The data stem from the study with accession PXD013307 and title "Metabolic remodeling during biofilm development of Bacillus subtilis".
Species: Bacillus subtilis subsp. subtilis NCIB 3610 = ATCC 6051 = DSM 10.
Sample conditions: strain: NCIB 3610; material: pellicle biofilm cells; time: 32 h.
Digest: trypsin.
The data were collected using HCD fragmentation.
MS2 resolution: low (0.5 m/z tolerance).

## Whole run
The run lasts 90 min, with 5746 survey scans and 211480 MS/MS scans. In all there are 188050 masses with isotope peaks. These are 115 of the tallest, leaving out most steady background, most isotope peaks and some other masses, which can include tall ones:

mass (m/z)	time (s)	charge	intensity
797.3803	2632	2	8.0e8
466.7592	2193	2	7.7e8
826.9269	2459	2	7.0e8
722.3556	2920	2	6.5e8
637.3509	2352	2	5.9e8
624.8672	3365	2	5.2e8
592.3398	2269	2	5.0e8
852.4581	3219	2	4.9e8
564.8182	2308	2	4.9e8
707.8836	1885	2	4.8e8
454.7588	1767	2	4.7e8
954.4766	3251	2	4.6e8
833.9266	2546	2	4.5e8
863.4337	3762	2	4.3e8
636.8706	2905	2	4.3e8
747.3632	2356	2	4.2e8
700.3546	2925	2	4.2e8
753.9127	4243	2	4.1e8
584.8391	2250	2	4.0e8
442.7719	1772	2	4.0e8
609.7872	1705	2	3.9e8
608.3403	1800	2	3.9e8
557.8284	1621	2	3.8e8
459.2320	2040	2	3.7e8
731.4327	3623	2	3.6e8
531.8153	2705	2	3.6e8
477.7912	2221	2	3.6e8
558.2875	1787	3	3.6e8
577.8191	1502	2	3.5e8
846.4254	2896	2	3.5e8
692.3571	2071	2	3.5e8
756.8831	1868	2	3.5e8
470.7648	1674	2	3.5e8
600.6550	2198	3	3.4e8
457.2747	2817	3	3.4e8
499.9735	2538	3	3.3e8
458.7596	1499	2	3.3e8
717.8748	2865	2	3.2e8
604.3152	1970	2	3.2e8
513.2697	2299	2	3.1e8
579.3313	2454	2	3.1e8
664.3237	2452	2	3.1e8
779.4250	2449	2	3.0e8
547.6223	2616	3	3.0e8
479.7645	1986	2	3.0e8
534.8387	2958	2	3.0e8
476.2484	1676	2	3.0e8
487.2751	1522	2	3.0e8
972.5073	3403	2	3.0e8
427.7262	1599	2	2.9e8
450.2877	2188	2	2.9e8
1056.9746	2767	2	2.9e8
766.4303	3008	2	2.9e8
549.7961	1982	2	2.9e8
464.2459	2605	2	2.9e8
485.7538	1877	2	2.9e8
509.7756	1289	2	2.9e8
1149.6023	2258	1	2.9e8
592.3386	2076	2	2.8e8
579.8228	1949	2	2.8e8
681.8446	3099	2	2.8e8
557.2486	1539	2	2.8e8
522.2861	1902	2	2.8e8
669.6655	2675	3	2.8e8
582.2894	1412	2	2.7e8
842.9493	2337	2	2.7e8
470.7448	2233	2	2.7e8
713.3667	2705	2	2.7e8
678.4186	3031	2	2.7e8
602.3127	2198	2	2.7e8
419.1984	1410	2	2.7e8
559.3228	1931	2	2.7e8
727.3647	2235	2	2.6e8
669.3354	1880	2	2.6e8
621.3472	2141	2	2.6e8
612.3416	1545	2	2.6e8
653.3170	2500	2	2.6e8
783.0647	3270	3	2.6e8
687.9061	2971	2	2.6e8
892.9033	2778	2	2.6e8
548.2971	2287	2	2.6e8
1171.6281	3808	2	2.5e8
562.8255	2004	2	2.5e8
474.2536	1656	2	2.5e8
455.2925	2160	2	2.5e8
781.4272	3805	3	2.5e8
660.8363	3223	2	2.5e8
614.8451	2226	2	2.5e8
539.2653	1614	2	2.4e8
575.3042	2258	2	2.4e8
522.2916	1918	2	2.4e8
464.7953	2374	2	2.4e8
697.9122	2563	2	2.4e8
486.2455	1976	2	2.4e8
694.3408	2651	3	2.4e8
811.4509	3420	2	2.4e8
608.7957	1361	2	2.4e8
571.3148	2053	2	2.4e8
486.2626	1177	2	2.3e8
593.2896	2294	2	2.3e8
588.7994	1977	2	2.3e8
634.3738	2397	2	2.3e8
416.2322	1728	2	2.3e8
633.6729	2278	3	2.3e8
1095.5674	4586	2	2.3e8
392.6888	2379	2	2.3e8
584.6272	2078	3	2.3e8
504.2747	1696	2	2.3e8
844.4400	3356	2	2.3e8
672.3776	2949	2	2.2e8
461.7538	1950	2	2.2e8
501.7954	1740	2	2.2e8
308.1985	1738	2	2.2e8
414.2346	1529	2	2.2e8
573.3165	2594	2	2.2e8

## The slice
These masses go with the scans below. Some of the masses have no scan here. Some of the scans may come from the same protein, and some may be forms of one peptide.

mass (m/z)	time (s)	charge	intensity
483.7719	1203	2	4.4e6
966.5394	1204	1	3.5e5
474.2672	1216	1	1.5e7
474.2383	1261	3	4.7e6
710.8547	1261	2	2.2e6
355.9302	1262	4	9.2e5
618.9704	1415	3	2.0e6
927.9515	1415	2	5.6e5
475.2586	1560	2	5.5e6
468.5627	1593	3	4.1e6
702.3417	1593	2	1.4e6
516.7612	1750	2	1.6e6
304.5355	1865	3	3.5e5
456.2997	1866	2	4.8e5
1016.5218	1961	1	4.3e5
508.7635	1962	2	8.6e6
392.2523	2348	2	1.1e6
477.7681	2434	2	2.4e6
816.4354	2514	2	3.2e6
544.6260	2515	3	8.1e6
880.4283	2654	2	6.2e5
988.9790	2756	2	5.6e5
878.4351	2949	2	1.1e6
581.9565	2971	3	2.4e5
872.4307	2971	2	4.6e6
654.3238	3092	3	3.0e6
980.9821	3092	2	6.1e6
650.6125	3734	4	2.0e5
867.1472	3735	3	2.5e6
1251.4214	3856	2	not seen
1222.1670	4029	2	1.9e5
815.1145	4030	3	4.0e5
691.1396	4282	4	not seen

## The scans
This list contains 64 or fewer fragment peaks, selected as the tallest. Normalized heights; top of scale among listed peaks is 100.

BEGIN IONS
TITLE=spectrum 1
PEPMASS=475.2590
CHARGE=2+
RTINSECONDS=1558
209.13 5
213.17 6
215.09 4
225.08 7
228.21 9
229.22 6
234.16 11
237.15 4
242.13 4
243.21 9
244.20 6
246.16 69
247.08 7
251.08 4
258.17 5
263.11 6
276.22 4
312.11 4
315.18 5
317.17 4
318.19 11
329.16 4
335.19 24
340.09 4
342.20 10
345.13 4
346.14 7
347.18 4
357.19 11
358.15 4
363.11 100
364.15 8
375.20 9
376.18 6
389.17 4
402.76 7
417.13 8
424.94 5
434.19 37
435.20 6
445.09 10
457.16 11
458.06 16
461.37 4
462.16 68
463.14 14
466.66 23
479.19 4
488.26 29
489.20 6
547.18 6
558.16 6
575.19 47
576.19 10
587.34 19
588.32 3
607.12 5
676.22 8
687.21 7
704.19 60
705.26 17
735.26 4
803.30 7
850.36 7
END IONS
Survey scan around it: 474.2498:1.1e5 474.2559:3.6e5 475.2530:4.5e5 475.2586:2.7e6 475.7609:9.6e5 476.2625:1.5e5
Rank 1: (pyro)-QNHVLEVK
Confidence: very strong
Assigned peaks: 209.13: b2-NH3, 228.21: y2-H2O, 246.16: y2, 335.19: a3, 345.13: b3-H2O, 346.14: b3-NH3, 357.19: y3-H2O, 363.11: b3, 364.15: b3 isotope, 375.20: y3, 434.19: a4, 445.09: b4-NH3, 462.16: b4, 463.14: b4 isotope, 488.26: y4, 489.20: y4 isotope, 558.16: b5-NH3, 575.19: b5, 576.19: b5 isotope, 587.34: y5, 588.32: y5 isotope, 687.21: b6-NH3, 704.19: b6, 705.26: b6 isotope, 803.30: b7

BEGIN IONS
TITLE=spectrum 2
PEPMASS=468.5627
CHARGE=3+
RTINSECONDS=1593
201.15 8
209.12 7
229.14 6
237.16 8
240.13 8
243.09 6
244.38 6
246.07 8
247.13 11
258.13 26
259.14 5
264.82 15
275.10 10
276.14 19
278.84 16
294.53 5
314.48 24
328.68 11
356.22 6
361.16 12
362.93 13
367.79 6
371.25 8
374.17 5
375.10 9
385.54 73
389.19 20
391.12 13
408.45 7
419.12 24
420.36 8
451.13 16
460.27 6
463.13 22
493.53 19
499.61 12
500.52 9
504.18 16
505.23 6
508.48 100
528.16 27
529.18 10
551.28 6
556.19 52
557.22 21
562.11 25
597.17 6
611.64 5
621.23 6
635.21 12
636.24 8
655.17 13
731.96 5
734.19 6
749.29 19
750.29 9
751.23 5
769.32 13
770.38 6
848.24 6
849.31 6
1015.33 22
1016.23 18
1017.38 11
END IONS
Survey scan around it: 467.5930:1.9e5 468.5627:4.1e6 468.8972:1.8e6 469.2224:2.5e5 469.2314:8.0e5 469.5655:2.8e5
Rank 1: (pyro)-QAVHHVNMDIEK
Confidence: very strong
Assigned peaks: 276.14: y2, 278.84: b5++, 371.25: y3-H2O, 375.10: y6++ or y9+++, 385.54: b7++, 389.19: y3, 391.12: a4, 419.12: b4, 451.13: b8++, 504.18: y4, 505.23: y4 isotope, 508.48: b9++, 528.16: a5, 556.19: b5, 557.22: b5 isotope, 635.21: y5, 655.17: b6, 749.29: y6, 750.29: y6 isotope, 769.32: b7, 770.38: b7 isotope, 848.24: y7, 1015.33: b9

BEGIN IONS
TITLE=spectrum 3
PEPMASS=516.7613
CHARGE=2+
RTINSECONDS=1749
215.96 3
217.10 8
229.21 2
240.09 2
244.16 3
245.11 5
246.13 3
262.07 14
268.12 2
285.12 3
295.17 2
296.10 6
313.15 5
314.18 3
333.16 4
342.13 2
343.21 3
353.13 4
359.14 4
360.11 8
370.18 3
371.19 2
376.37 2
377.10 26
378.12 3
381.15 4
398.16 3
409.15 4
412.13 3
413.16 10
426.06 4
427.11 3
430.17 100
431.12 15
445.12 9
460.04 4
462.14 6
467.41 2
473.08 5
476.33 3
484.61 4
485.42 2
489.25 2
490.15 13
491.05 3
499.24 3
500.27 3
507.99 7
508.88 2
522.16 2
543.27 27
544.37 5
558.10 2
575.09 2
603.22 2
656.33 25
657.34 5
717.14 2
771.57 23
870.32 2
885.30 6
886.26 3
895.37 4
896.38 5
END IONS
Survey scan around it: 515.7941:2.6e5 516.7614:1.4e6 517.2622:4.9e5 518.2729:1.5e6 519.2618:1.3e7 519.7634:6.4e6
Rank 1: M(ox)NDLIPSAR
Confidence: very strong
Assigned peaks: 246.13: y2, 262.07: b2, 333.16: y3, 359.14: b3-H2O, 360.11: b3-NH3, 377.10: b3, 378.12: b3 isotope, 413.16: y4-NH3, 430.17: y4, 431.12: y4 isotope, 473.08: b4-NH3, 490.15: b4, 491.05: b4 isotope, 543.27: y5, 544.37: y5 isotope, 603.22: b5, 656.33: y6, 657.34: y6 isotope, 771.57: y7

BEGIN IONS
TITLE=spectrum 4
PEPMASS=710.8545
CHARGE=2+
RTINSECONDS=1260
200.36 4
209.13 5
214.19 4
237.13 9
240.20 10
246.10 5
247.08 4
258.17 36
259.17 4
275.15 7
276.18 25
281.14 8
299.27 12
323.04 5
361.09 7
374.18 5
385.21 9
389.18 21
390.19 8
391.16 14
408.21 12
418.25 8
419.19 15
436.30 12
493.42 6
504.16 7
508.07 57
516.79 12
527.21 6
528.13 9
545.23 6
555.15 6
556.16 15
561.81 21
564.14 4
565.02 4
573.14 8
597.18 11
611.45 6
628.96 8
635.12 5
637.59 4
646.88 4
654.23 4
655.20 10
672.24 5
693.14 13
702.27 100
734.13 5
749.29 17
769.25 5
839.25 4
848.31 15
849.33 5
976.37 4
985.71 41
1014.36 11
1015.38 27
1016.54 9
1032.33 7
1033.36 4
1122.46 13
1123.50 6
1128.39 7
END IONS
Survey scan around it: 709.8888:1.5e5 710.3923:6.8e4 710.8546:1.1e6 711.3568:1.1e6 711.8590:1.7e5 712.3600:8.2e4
Against scan 2, this peptide measures about 17.03 Da heavier. Shared peaks include that scan's y2, y3, y4, y5, y6 and y7. Moved by the same mass, divided by the ion's charge: scan 2's b4 to 436.30, b5 to 573.14, b6 to 672.24, b9 to 1032.33, b9++ to 516.79.
Rank 1: QAVHHVNMDIEK
Confidence: very strong
Assigned peaks: 258.17: y2-H2O, 276.18: y2, 281.14: b3-H2O, 299.27: b3, 389.18: y3, 390.19: y3 isotope, 408.21: a4, 418.25: b4-H2O, 419.19: b4-NH3, 436.30: b4, 493.42: y8++, 504.16: y4, 516.79: b9++, 545.23: a5, 555.15: b5-H2O, 556.16: b5-NH3, 561.81: y9++, 573.14: b5, 611.45: y10++, 635.12: y5, 646.88: y11++, 654.23: b6-H2O, 655.20: b6-NH3, 672.24: b6, 702.27: parent-H2O++, 749.29: y6, 769.25: b7-NH3, 848.31: y7, 849.33: y7 isotope, 985.71: y8, 1014.36: b9-H2O, 1015.38: b9-NH3, 1016.54: b9-NH3 isotope, 1032.33: b9, 1033.36: b9 isotope, 1122.46: y9, 1123.50: y9 isotope, 1128.39: b10-NH3

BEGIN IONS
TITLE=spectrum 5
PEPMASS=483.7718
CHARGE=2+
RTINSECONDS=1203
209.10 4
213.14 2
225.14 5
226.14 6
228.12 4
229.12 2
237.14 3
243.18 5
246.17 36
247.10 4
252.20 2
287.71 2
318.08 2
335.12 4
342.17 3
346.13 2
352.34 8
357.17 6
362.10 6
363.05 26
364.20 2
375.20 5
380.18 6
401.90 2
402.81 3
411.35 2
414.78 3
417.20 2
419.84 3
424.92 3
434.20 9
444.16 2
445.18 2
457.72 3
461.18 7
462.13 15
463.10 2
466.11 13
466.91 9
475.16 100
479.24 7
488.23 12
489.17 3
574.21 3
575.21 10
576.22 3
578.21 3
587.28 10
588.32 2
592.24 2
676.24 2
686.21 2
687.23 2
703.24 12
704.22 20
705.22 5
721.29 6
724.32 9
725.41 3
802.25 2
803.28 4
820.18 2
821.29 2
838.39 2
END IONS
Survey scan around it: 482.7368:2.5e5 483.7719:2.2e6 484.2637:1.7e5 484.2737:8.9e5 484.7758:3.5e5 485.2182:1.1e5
Compared with scan 1, the neutral mass is about 17.03 Da heavier. Shared peaks include that scan's y2, y3, y4 and y5. Moved by the same mass: that scan's b3 to 380.18, b4 to 479.24, b5 to 592.24, b6 to 721.29.
Rank 1: QNHVLEVK
Confidence: very strong
Assigned peaks: 225.14: b2-H2O, 226.14: b2-NH3, 228.12: y2-H2O, 243.18: b2, 246.17: y2, 357.17: y3-H2O, 362.10: b3-H2O, 363.05: b3-NH3, 364.20: b3-NH3 isotope, 375.20: y3, 380.18: b3, 461.18: b4-H2O, 462.13: b4-NH3, 463.10: b4-NH3 isotope, 475.16: parent-H2O++, 479.24: b4, 488.23: y4, 489.17: y4 isotope, 574.21: b5-H2O, 575.21: b5-NH3, 576.22: b5-NH3 isotope, 587.28: y5, 588.32: y5 isotope, 592.24: b5, 703.24: b6-H2O, 704.22: b6-NH3, 705.22: b6-NH3 isotope, 721.29: b6, 724.32: y6, 725.41: y6 isotope

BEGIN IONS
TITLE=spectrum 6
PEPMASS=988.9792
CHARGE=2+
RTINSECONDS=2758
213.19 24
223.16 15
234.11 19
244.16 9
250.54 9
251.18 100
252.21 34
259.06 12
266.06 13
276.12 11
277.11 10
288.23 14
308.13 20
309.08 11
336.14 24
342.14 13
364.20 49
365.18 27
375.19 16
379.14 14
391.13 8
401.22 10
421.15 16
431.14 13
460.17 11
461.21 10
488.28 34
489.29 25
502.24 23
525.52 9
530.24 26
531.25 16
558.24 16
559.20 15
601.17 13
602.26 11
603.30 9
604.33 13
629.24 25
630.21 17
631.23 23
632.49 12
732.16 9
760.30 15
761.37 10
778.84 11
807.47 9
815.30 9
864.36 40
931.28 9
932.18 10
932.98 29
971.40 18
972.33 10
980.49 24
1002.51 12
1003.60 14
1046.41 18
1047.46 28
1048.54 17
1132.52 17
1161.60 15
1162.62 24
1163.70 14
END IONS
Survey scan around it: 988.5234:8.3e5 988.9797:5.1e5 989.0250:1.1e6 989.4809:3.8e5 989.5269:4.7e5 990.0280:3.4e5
Rank 1: VLEM(ox)DGANEELEETILR
Confidence: strong
Assigned peaks: 213.19: b2, 288.23: y2, 342.14: b3, 401.22: y3, 502.24: y4, 604.33: b5, 631.23: y5, 732.16: b7, 760.30: y6, 1002.51: y8

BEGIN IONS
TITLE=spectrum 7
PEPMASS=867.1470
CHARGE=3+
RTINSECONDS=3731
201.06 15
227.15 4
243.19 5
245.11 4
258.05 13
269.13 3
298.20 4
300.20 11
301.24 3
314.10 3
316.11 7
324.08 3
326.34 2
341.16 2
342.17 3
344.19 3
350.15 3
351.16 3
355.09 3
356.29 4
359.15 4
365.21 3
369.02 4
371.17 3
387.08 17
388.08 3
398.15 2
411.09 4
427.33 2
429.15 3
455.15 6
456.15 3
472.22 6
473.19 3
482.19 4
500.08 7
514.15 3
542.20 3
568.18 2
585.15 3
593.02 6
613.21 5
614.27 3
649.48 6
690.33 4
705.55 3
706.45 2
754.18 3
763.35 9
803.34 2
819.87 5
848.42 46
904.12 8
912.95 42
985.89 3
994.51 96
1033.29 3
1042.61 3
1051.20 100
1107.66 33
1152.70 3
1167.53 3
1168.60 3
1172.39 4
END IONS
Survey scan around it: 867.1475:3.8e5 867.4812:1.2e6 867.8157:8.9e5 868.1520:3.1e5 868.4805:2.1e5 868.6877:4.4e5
Rank 1: AEGEILYEGLNILGGNINVVSLRR
Confidence: very strong
Assigned peaks: 201.06: b2, 258.05: b3, 314.10: y2-NH3, 365.21: y6++, 387.08: b4, 388.08: b4 isotope, 482.19: b5-H2O, 613.21: b6, 649.48: y12++, 763.35: y14++, 848.42: y16++, 912.95: y17++, 994.51: y18++

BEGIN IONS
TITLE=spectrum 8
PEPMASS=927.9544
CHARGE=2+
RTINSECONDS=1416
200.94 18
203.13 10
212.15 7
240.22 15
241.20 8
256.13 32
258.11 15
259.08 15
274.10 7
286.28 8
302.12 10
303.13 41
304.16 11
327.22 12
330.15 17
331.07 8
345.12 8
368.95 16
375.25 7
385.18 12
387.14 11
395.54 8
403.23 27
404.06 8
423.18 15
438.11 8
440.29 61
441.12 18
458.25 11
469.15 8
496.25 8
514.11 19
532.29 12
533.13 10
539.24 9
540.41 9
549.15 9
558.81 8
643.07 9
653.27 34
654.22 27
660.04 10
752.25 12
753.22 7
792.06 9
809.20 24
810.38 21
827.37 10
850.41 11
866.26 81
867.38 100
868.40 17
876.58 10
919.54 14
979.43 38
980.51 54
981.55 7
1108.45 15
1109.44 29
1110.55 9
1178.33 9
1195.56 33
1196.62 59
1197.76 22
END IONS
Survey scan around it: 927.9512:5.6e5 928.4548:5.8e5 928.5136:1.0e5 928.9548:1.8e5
Rank 1: TTAEEQSEIGGVNVHQR
Confidence: very strong
Assigned peaks: 203.13: b2, 256.13: b3-H2O, 274.10: b3, 303.13: y2, 375.25: a4, 385.18: b4-H2O, 403.23: b4, 404.06: b4 isotope, 423.18: y3-NH3, 440.29: y3, 441.12: y3 isotope, 514.11: b5-H2O, 532.29: b5, 539.24: y4, 643.07: b6-NH3, 653.27: y5, 660.04: b6, 752.25: y6, 753.22: y6 isotope, 809.20: y7, 866.26: y8, 979.43: y9, 1108.45: y10, 1195.56: y11

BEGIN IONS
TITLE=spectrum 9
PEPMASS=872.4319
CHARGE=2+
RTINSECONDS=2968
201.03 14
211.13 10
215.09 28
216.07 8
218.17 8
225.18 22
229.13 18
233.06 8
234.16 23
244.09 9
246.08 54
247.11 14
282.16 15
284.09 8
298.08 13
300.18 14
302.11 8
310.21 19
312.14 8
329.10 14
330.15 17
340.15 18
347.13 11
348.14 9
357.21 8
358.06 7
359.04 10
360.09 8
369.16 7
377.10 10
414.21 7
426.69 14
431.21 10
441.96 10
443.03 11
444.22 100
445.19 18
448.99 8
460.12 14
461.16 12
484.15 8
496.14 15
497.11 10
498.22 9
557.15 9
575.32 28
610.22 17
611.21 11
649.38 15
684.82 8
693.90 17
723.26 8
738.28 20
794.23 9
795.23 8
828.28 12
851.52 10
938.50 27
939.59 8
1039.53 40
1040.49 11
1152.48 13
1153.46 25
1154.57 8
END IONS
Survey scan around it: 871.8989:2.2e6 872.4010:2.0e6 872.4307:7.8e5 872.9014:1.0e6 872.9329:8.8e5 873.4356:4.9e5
Rank 1: ELDPSYTSLYMPLSK
Confidence: very strong
Assigned peaks: 215.09: a2, 225.18: b2-H2O, 234.16: y2, 330.15: a3 or y3-NH3, 340.15: b3-H2O, 347.13: y3, 444.22: y4, 445.19: y4 isotope, 575.32: y5, 684.82: y12-H2O++, 693.90: y12++, 738.28: y6, 851.52: y7, 938.50: y8, 939.59: y8 isotope, 1039.53: y9, 1040.49: y9 isotope

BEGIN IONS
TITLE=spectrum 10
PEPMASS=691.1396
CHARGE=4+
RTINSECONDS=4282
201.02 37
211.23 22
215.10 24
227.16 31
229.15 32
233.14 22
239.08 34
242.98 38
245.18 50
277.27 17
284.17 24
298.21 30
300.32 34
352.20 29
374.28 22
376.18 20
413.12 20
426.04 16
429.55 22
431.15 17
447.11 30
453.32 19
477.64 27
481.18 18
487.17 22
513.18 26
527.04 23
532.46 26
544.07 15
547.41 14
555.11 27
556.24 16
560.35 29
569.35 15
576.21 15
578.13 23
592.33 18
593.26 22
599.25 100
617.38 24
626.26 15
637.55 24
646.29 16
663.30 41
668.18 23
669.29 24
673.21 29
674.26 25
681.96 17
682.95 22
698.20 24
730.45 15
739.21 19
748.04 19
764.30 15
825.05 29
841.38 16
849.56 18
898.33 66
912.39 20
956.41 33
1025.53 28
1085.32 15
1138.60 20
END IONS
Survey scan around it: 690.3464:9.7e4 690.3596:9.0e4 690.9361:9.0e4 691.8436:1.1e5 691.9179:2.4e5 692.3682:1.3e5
Rank 1: LLQEALALDPGFVEALHTLLAVYHK
Confidence: very strong
Assigned peaks: 227.16: b2, 284.17: y2, 447.11: y3, 555.11: b5, 599.25: y5-H2O or y16+++, 617.38: y5, 637.55: y17+++, 668.18: b6, 698.20: y12++, 730.45: y6, 849.56: y15++, 898.33: y16++

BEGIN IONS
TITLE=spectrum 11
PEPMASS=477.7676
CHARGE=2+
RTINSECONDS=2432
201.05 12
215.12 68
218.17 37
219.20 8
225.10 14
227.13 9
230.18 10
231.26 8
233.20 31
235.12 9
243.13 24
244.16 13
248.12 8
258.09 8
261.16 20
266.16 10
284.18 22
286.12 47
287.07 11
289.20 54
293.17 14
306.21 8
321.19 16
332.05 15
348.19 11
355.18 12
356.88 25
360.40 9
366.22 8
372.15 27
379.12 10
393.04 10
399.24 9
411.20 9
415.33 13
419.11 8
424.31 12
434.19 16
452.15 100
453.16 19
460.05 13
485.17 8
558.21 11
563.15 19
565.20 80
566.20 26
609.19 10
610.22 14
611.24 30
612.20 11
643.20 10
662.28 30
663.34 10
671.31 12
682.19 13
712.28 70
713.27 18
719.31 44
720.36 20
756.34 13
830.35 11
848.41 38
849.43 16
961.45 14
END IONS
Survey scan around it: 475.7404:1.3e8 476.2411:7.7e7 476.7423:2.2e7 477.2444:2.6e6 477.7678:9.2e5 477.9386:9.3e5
Rank 1: ELFLYAAK
Confidence: strong
Assigned peaks: 201.05: y2-NH3, 215.12: a2, 218.17: y2, 225.10: b2-H2O, 243.13: b2, 289.20: y3, 356.88: y6++, 372.15: b3-H2O, 452.15: y4, 453.16: y4 isotope, 485.17: b4-H2O, 565.20: y5, 566.20: y5 isotope, 712.28: y6, 713.27: y6 isotope, 719.31: b6-H2O, 720.36: b6-H2O isotope

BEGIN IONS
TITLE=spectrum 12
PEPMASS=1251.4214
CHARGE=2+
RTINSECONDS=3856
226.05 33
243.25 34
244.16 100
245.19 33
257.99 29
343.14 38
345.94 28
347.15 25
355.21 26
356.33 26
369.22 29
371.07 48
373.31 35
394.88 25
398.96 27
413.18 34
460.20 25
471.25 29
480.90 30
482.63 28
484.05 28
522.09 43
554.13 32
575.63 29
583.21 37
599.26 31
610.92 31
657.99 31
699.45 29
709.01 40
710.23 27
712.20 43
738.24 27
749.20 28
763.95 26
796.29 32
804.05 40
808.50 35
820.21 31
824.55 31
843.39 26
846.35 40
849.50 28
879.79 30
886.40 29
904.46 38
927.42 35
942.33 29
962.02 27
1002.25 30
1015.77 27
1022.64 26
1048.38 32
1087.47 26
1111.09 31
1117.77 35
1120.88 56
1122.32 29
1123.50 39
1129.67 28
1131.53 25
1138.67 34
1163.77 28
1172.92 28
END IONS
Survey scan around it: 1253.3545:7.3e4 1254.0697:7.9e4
Rank 1: no peptide assigned

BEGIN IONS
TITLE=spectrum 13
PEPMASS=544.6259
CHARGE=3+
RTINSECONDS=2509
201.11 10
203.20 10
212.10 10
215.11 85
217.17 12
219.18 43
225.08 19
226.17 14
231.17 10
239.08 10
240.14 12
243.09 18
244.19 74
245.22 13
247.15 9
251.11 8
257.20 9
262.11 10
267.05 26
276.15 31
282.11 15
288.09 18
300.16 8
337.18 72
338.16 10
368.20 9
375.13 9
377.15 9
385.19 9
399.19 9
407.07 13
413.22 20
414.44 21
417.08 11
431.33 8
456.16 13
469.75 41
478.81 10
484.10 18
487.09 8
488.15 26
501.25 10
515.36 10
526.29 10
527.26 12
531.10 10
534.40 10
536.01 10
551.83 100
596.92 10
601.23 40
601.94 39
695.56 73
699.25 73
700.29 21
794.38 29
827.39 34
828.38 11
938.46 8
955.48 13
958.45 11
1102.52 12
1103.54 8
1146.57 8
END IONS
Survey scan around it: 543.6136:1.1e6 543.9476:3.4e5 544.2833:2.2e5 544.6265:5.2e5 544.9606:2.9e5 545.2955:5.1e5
Rank 1: EIGMVFQKPNPFPK
Confidence: very strong
Assigned peaks: 215.11: a2, 225.08: b2-H2O, 243.09: b2, 244.19: y2, 300.16: b3, 414.44: y7++, 488.15: y4, 551.83: y9++, 601.23: y10++, 695.56: y12++, 699.25: y6, 700.29: y6 isotope, 827.39: y7, 828.38: y7 isotope, 938.46: y8-NH3, 955.48: y8, 1102.52: y9, 1103.54: y9 isotope

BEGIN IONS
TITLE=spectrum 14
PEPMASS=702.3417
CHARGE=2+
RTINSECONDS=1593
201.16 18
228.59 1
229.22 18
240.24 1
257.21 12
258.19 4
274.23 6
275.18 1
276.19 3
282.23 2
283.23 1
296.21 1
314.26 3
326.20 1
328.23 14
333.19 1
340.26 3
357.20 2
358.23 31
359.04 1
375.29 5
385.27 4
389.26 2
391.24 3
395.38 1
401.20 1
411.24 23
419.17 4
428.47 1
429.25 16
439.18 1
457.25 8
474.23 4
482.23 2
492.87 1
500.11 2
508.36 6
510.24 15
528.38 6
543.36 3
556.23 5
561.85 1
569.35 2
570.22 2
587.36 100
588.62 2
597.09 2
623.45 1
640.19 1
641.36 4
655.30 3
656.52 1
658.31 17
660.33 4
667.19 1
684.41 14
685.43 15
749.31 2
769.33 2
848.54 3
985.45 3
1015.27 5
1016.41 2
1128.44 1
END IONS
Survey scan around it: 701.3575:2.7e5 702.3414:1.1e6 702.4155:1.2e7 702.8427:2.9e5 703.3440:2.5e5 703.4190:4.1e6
Same neutral mass as scan 2, in a different charge state and at about the same time. The peaks in common include scan 2's b4, b5, b6, b9, y2, y3 and y7.
Rank 1: (pyro)-QAVHHVNMDIEK
Confidence: strong
Assigned peaks: 276.19: y2, 282.23: b3, 328.23: b6++, 375.29: y6++, 389.26: y3, 391.24: a4, 419.17: b4, 528.38: a5, 556.23: b5, 655.30: b6, 848.54: y7, 985.45: y8, 1015.27: b9, 1016.41: b9 isotope

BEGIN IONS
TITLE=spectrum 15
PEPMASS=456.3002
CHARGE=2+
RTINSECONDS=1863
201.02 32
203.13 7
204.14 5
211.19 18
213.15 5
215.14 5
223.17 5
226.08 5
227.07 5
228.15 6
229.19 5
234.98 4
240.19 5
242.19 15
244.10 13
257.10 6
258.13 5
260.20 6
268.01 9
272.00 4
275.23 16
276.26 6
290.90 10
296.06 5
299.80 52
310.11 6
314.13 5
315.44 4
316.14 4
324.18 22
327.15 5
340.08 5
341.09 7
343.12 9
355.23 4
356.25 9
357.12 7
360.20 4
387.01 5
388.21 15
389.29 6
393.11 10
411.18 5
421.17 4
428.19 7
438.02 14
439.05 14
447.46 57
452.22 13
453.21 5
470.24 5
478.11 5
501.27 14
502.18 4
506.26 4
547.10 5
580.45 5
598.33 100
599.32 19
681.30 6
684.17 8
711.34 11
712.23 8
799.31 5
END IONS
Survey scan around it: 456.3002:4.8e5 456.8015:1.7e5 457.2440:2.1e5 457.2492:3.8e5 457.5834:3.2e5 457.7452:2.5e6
Rank 1: EALPLLKK
Confidence: very strong
Assigned peaks: 201.02: b2, 257.10: y2-H2O, 275.23: y2, 296.06: b3-H2O, 299.80: y5++, 314.13: b3, 356.25: y6++, 388.21: y3, 393.11: b4-H2O, 411.18: b4, 447.46: parent-H2O++, 501.27: y4, 502.18: y4 isotope, 506.26: b5-H2O, 598.33: y5, 599.32: y5 isotope, 711.34: y6

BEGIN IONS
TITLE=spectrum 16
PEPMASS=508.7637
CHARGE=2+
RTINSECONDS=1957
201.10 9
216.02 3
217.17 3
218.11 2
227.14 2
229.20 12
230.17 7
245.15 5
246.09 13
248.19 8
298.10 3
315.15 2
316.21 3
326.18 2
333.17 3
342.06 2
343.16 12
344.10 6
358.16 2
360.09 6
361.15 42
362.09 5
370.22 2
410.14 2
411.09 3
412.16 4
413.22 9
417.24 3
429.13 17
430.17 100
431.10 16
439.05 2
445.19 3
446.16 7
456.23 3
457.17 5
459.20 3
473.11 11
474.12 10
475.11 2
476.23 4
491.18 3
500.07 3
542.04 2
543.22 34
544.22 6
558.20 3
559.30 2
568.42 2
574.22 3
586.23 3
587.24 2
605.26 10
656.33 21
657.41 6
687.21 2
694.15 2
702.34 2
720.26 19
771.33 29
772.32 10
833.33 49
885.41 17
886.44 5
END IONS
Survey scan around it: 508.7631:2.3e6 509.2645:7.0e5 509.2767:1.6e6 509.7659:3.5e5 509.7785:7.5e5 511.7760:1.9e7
Against scan 3, the neutral mass is about 16.00 Da lighter. The peaks in common include that scan's y3, y4, y5 and y6. Moved by the same mass: scan 3's b3 to 361.15, b5 to 587.24.
Rank 1: MNDLIPSAR
Confidence: very strong
Assigned peaks: 246.09: y2 or b2, 315.15: y3-H2O, 333.17: y3, 343.16: b3-H2O, 361.15: b3, 362.09: b3 isotope, 412.16: y4-H2O, 413.22: y4-NH3, 430.17: y4, 431.10: y4 isotope, 446.16: a4, 457.17: b4-NH3, 543.22: y5, 544.22: y5 isotope, 587.24: b5, 656.33: y6, 657.41: y6 isotope, 771.33: y7 or b7, 885.41: y8, 886.44: y8 isotope

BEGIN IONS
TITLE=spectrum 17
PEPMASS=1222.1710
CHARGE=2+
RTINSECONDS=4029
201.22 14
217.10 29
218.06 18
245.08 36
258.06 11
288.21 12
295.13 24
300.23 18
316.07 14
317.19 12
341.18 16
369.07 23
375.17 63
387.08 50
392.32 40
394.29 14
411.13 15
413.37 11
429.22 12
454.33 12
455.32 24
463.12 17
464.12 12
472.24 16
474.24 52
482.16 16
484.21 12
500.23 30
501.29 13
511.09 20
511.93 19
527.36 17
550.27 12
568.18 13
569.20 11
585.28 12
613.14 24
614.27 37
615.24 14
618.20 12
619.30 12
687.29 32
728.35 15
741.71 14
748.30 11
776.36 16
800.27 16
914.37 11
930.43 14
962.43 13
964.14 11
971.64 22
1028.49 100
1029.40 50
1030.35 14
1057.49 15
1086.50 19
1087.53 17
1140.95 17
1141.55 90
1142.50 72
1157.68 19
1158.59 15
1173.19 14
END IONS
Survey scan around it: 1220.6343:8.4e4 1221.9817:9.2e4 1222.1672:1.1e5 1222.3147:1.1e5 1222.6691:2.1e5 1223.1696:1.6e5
Compared with scan 7, the neutral mass is about 156.09 Da lighter. Recurring here: scan 7's b2, b3, b4 and b6.
Rank 1: AEGEILYEGLNILGGNINVVSLR
Confidence: very strong
Assigned peaks: 201.22: b2, 258.06: b3, 288.21: y2, 369.07: b4-H2O, 375.17: y3, 387.08: b4, 472.24: a5, 474.24: y4, 482.16: b5-H2O, 500.23: b5, 501.29: b5 isotope, 585.28: a6, 613.14: b6, 687.29: y6, 748.30: a7, 776.36: b7, 800.27: y7, 914.37: y8, 962.43: b9, 971.64: y9, 1028.49: y10, 1029.40: y10 isotope, 1057.49: b10-H2O, 1141.55: y11, 1142.50: y11 isotope

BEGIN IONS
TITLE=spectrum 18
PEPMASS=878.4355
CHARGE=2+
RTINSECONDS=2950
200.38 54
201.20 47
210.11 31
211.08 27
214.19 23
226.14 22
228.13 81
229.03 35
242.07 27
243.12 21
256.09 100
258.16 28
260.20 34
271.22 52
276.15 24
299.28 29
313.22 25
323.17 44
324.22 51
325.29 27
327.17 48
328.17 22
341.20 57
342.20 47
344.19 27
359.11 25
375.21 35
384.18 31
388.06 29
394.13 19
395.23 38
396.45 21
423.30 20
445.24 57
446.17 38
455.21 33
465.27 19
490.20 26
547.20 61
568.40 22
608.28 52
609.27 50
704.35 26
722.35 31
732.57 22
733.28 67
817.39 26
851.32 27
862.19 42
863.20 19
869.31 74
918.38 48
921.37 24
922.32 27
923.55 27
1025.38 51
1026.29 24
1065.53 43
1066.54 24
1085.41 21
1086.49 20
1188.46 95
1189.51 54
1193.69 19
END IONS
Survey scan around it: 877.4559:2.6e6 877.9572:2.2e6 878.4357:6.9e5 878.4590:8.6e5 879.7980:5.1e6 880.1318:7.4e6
Rank 1: AIAAQLYYEWGDVEK
Confidence: very strong
Assigned peaks: 228.13: a3, 256.09: b3, 258.16: y2-H2O, 276.15: y2, 327.17: b4, 375.21: y3, 455.21: b5, 490.20: y4, 547.20: y5, 568.40: b6, 733.28: y6, 862.19: y7, 863.20: y7 isotope, 869.31: parent-H2O++, 1025.38: y8, 1026.29: y8 isotope, 1188.46: y9, 1189.51: y9 isotope

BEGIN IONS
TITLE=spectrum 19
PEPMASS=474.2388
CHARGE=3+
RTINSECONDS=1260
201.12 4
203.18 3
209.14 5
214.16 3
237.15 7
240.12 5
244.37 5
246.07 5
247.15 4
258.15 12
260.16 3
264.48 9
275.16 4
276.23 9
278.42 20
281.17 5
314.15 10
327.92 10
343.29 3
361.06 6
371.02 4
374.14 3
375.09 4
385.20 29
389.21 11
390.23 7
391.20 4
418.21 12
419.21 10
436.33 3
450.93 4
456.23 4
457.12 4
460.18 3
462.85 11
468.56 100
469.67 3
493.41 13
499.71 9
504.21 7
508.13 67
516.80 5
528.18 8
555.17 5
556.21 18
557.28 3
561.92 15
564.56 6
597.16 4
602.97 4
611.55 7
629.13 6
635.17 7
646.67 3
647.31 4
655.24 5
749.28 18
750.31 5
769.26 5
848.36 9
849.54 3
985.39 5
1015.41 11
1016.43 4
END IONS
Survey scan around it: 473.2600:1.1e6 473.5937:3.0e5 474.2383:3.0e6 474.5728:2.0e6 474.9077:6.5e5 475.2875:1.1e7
The same neutral mass as scan 4, at another charge and at about the same time. The peaks in common include that scan's y3, y4, y5, y6, y7, y8, y8++ and y9++.
Rank 1: QAVHHVNMDIEK
Confidence: very strong
Assigned peaks: 258.15: y2-H2O, 276.23: y2, 281.17: b3-H2O, 327.92: b6-H2O++, 389.21: y3, 418.21: b4-H2O, 436.33: b4, 468.56: parent-H2O+++, 493.41: y8++, 504.21: y4, 508.13: b9-H2O++ or b9-NH3++, 516.80: b9++, 556.21: b5-NH3, 557.28: b5-NH3 isotope, 561.92: y9++, 635.17: y5, 655.24: b6-NH3, 749.28: y6, 750.31: y6 isotope, 848.36: y7, 849.54: y7 isotope, 985.39: y8, 1015.41: b9-NH3, 1016.43: b9-NH3 isotope

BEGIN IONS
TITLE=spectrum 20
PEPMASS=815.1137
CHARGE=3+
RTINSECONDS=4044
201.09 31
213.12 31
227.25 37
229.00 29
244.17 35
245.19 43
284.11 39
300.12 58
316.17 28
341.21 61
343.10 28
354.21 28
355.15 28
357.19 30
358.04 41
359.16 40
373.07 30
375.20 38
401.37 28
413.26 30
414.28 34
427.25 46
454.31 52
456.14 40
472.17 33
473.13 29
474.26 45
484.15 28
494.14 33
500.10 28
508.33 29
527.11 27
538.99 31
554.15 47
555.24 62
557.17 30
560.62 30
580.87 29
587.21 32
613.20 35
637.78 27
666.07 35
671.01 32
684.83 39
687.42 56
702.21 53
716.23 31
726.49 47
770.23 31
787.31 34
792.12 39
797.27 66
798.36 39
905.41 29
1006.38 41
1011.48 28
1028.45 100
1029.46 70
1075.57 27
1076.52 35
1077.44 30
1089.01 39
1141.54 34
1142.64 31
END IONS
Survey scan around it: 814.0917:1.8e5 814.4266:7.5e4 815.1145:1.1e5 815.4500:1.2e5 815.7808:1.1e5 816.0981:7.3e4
Same neutral mass as scan 17, at another charge and at about the same time. Shared peaks include that scan's b2, b5, b6, y3, y4, y6, y10 and y11.
Rank 1: AEGEILYEGLNILGGNINVVSLR
Confidence: very strong
Assigned peaks: 201.09: b2, 375.20: y3, 474.26: y4, 500.10: b5, 613.20: b6, 684.83: y13++, 687.42: y6, 770.23: y15++, 905.41: b8, 1011.48: y10-NH3, 1028.45: y10, 1029.46: y10 isotope, 1075.57: b10, 1141.54: y11

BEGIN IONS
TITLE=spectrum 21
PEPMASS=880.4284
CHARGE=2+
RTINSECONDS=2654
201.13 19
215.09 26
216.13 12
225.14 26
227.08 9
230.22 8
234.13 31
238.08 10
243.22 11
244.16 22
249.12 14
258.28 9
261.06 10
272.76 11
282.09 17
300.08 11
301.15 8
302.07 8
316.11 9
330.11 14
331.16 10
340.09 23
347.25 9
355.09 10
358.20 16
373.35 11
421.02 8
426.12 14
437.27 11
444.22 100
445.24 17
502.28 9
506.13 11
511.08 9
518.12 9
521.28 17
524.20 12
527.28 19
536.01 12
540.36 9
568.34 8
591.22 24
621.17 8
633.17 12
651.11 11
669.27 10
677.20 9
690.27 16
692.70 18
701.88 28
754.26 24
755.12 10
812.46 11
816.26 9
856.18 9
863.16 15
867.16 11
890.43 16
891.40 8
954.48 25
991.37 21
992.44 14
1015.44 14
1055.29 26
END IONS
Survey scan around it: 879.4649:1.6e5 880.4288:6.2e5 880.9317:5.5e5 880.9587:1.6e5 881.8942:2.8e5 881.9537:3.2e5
Compared with scan 9, the neutral mass is about 15.99 Da heavier. The peaks in common include that scan's y2, y3 and y4. Moved by the same mass, divided by the ion's charge: that scan's y5 to 591.22, y6 to 754.26, y8 to 954.48, y12++ to 701.88.
Rank 1: ELDPSYTSLYM(ox)PLSK
Confidence: very strong
Assigned peaks: 215.09: a2, 225.14: b2-H2O, 234.13: y2, 243.22: b2, 330.11: a3 or y3-NH3, 340.09: b3-H2O, 347.25: y3, 358.20: b3, 444.22: y4, 445.24: y4 isotope, 524.20: b5-H2O, 591.22: y5, 677.20: a6, 701.88: y12++, 754.26: y6, 755.12: y6 isotope, 954.48: y8

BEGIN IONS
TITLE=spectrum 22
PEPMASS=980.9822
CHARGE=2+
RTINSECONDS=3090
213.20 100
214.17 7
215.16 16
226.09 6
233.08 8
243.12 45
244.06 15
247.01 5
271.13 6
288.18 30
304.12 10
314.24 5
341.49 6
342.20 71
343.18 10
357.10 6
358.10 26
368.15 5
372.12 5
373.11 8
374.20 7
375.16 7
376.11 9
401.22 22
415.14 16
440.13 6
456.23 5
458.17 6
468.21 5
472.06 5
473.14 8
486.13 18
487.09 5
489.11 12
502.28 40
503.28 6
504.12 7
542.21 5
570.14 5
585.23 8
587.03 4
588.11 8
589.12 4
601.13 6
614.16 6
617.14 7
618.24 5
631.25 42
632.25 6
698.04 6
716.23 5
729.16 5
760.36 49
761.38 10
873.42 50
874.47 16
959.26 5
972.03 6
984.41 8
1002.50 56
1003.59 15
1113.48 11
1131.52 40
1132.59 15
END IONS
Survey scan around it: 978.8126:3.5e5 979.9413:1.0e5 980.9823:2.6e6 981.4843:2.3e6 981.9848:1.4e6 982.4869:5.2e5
Compared with scan 6, the neutral mass is about 15.99 Da lighter. Recurring here: scan 6's b2, b3, y2, y3, y4, y5, y6 and y8. Shifted by that mass: scan 6's b5 to 588.11, b7 to 716.23.
Rank 1: VLEMDGANEELEETILR
Confidence: very strong
Assigned peaks: 213.20: b2, 271.13: y2-NH3, 288.18: y2, 314.24: a3, 342.20: b3, 401.22: y3, 473.14: b4, 502.28: y4, 503.28: y4 isotope, 570.14: b5-H2O, 588.11: b5, 631.25: y5, 632.25: y5 isotope, 716.23: b7, 760.36: y6, 761.38: y6 isotope, 873.42: y7, 874.47: y7 isotope, 959.26: b9, 972.03: parent-H2O++, 984.41: y8-H2O, 1002.50: y8, 1003.59: y8 isotope, 1113.48: y9-H2O, 1131.52: y9, 1132.59: y9 isotope

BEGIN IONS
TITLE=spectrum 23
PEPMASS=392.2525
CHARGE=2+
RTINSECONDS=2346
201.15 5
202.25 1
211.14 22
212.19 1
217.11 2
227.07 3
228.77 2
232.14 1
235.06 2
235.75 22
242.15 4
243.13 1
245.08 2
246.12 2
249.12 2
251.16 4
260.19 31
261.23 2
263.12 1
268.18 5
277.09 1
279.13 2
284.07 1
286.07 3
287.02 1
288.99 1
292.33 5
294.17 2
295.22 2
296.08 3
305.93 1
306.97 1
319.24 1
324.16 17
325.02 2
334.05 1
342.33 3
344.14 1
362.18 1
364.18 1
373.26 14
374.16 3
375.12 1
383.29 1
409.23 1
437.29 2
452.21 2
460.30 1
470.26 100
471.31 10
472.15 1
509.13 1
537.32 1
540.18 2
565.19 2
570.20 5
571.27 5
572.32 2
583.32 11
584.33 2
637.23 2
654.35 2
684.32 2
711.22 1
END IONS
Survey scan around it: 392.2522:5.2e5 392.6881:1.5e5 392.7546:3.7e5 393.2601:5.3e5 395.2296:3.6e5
Against scan 15, this peptide measures about 128.10 Da lighter. Shared peaks include scan 15's b2. Moved by the same mass, divided by the ion's charge: scan 15's y3 to 260.19 (y2 here), y4 to 373.26 (y3 here), y5 to 470.26 (y4 here), y5++ to 235.75 (y4++ here), y6 to 583.32 (y5 here).
Rank 1: EALPLLK
Confidence: very strong
Assigned peaks: 201.15: b2, 235.75: y4++, 242.15: y2-H2O, 260.19: y2, 286.07: a3, 292.33: y5++, 296.08: b3-H2O, 373.26: y3, 374.16: y3 isotope, 470.26: y4, 471.31: y4 isotope, 583.32: y5, 584.33: y5 isotope, 637.23: b6, 654.35: y6

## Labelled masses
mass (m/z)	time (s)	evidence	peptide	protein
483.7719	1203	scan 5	QNHVLEVK	pstB2
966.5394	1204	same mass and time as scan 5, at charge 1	QNHVLEVK	pstB2
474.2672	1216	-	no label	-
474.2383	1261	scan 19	QAVHHVNMDIEK	pstB2
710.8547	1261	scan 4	QAVHHVNMDIEK	pstB2
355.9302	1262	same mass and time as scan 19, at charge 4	QAVHHVNMDIEK	pstB2
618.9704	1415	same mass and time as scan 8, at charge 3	TTAEEQSEIGGVNVHQR	ypiA
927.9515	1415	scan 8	TTAEEQSEIGGVNVHQR	ypiA
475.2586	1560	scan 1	(pyro)-QNHVLEVK	pstB2
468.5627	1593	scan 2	(pyro)-QAVHHVNMDIEK	pstB2
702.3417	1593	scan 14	(pyro)-QAVHHVNMDIEK	pstB2
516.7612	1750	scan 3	M(ox)NDLIPSAR	pstB2
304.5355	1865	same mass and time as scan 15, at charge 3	EALPLLKK	ypiA
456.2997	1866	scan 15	EALPLLKK	ypiA
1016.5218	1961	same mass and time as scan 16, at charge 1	MNDLIPSAR	pstB2
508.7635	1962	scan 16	MNDLIPSAR	pstB2
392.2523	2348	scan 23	EALPLLK	ypiA
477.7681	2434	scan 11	ELFLYAAK	ypiA
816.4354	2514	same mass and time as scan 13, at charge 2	EIGMVFQKPNPFPK	pstB2
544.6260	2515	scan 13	EIGMVFQKPNPFPK	pstB2
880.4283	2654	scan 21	ELDPSYTSLYM(ox)PLSK	ypiA
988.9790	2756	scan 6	VLEM(ox)DGANEELEETILR	ypiA
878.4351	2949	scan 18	AIAAQLYYEWGDVEK	ypiA
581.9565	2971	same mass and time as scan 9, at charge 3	ELDPSYTSLYMPLSK	ypiA
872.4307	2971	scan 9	ELDPSYTSLYMPLSK	ypiA
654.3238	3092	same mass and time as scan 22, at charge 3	VLEMDGANEELEETILR	ypiA
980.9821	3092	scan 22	VLEMDGANEELEETILR	ypiA
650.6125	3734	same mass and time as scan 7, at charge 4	AEGEILYEGLNILGGNINVVSLRR	pstB2
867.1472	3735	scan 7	AEGEILYEGLNILGGNINVVSLRR	pstB2
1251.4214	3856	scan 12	no label	-
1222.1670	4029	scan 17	AEGEILYEGLNILGGNINVVSLR	pstB2
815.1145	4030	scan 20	AEGEILYEGLNILGGNINVVSLR	pstB2
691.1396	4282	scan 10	LLQEALALDPGFVEALHTLLAVYHK	ypiA

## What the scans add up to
- Scans 1, 2, 3, 4, 5, 7, 13, 14, 16, 17, 19 and 20: 6 peptides of Phosphate import ATP-binding protein PstB 2 (pstB2, P46341). These scans cover residues 19-26, 36-47 and 71-117 of its 269 residues.
- Scans 6, 8, 9, 10, 11, 15, 18, 21, 22 and 23: 8 peptides of TPR repeat-containing protein YpiA (ypiA, P54389). These scans cover residues 37-51, 160-176, 232-246, 273-280, 294-318 and 392-416 of its 423 residues.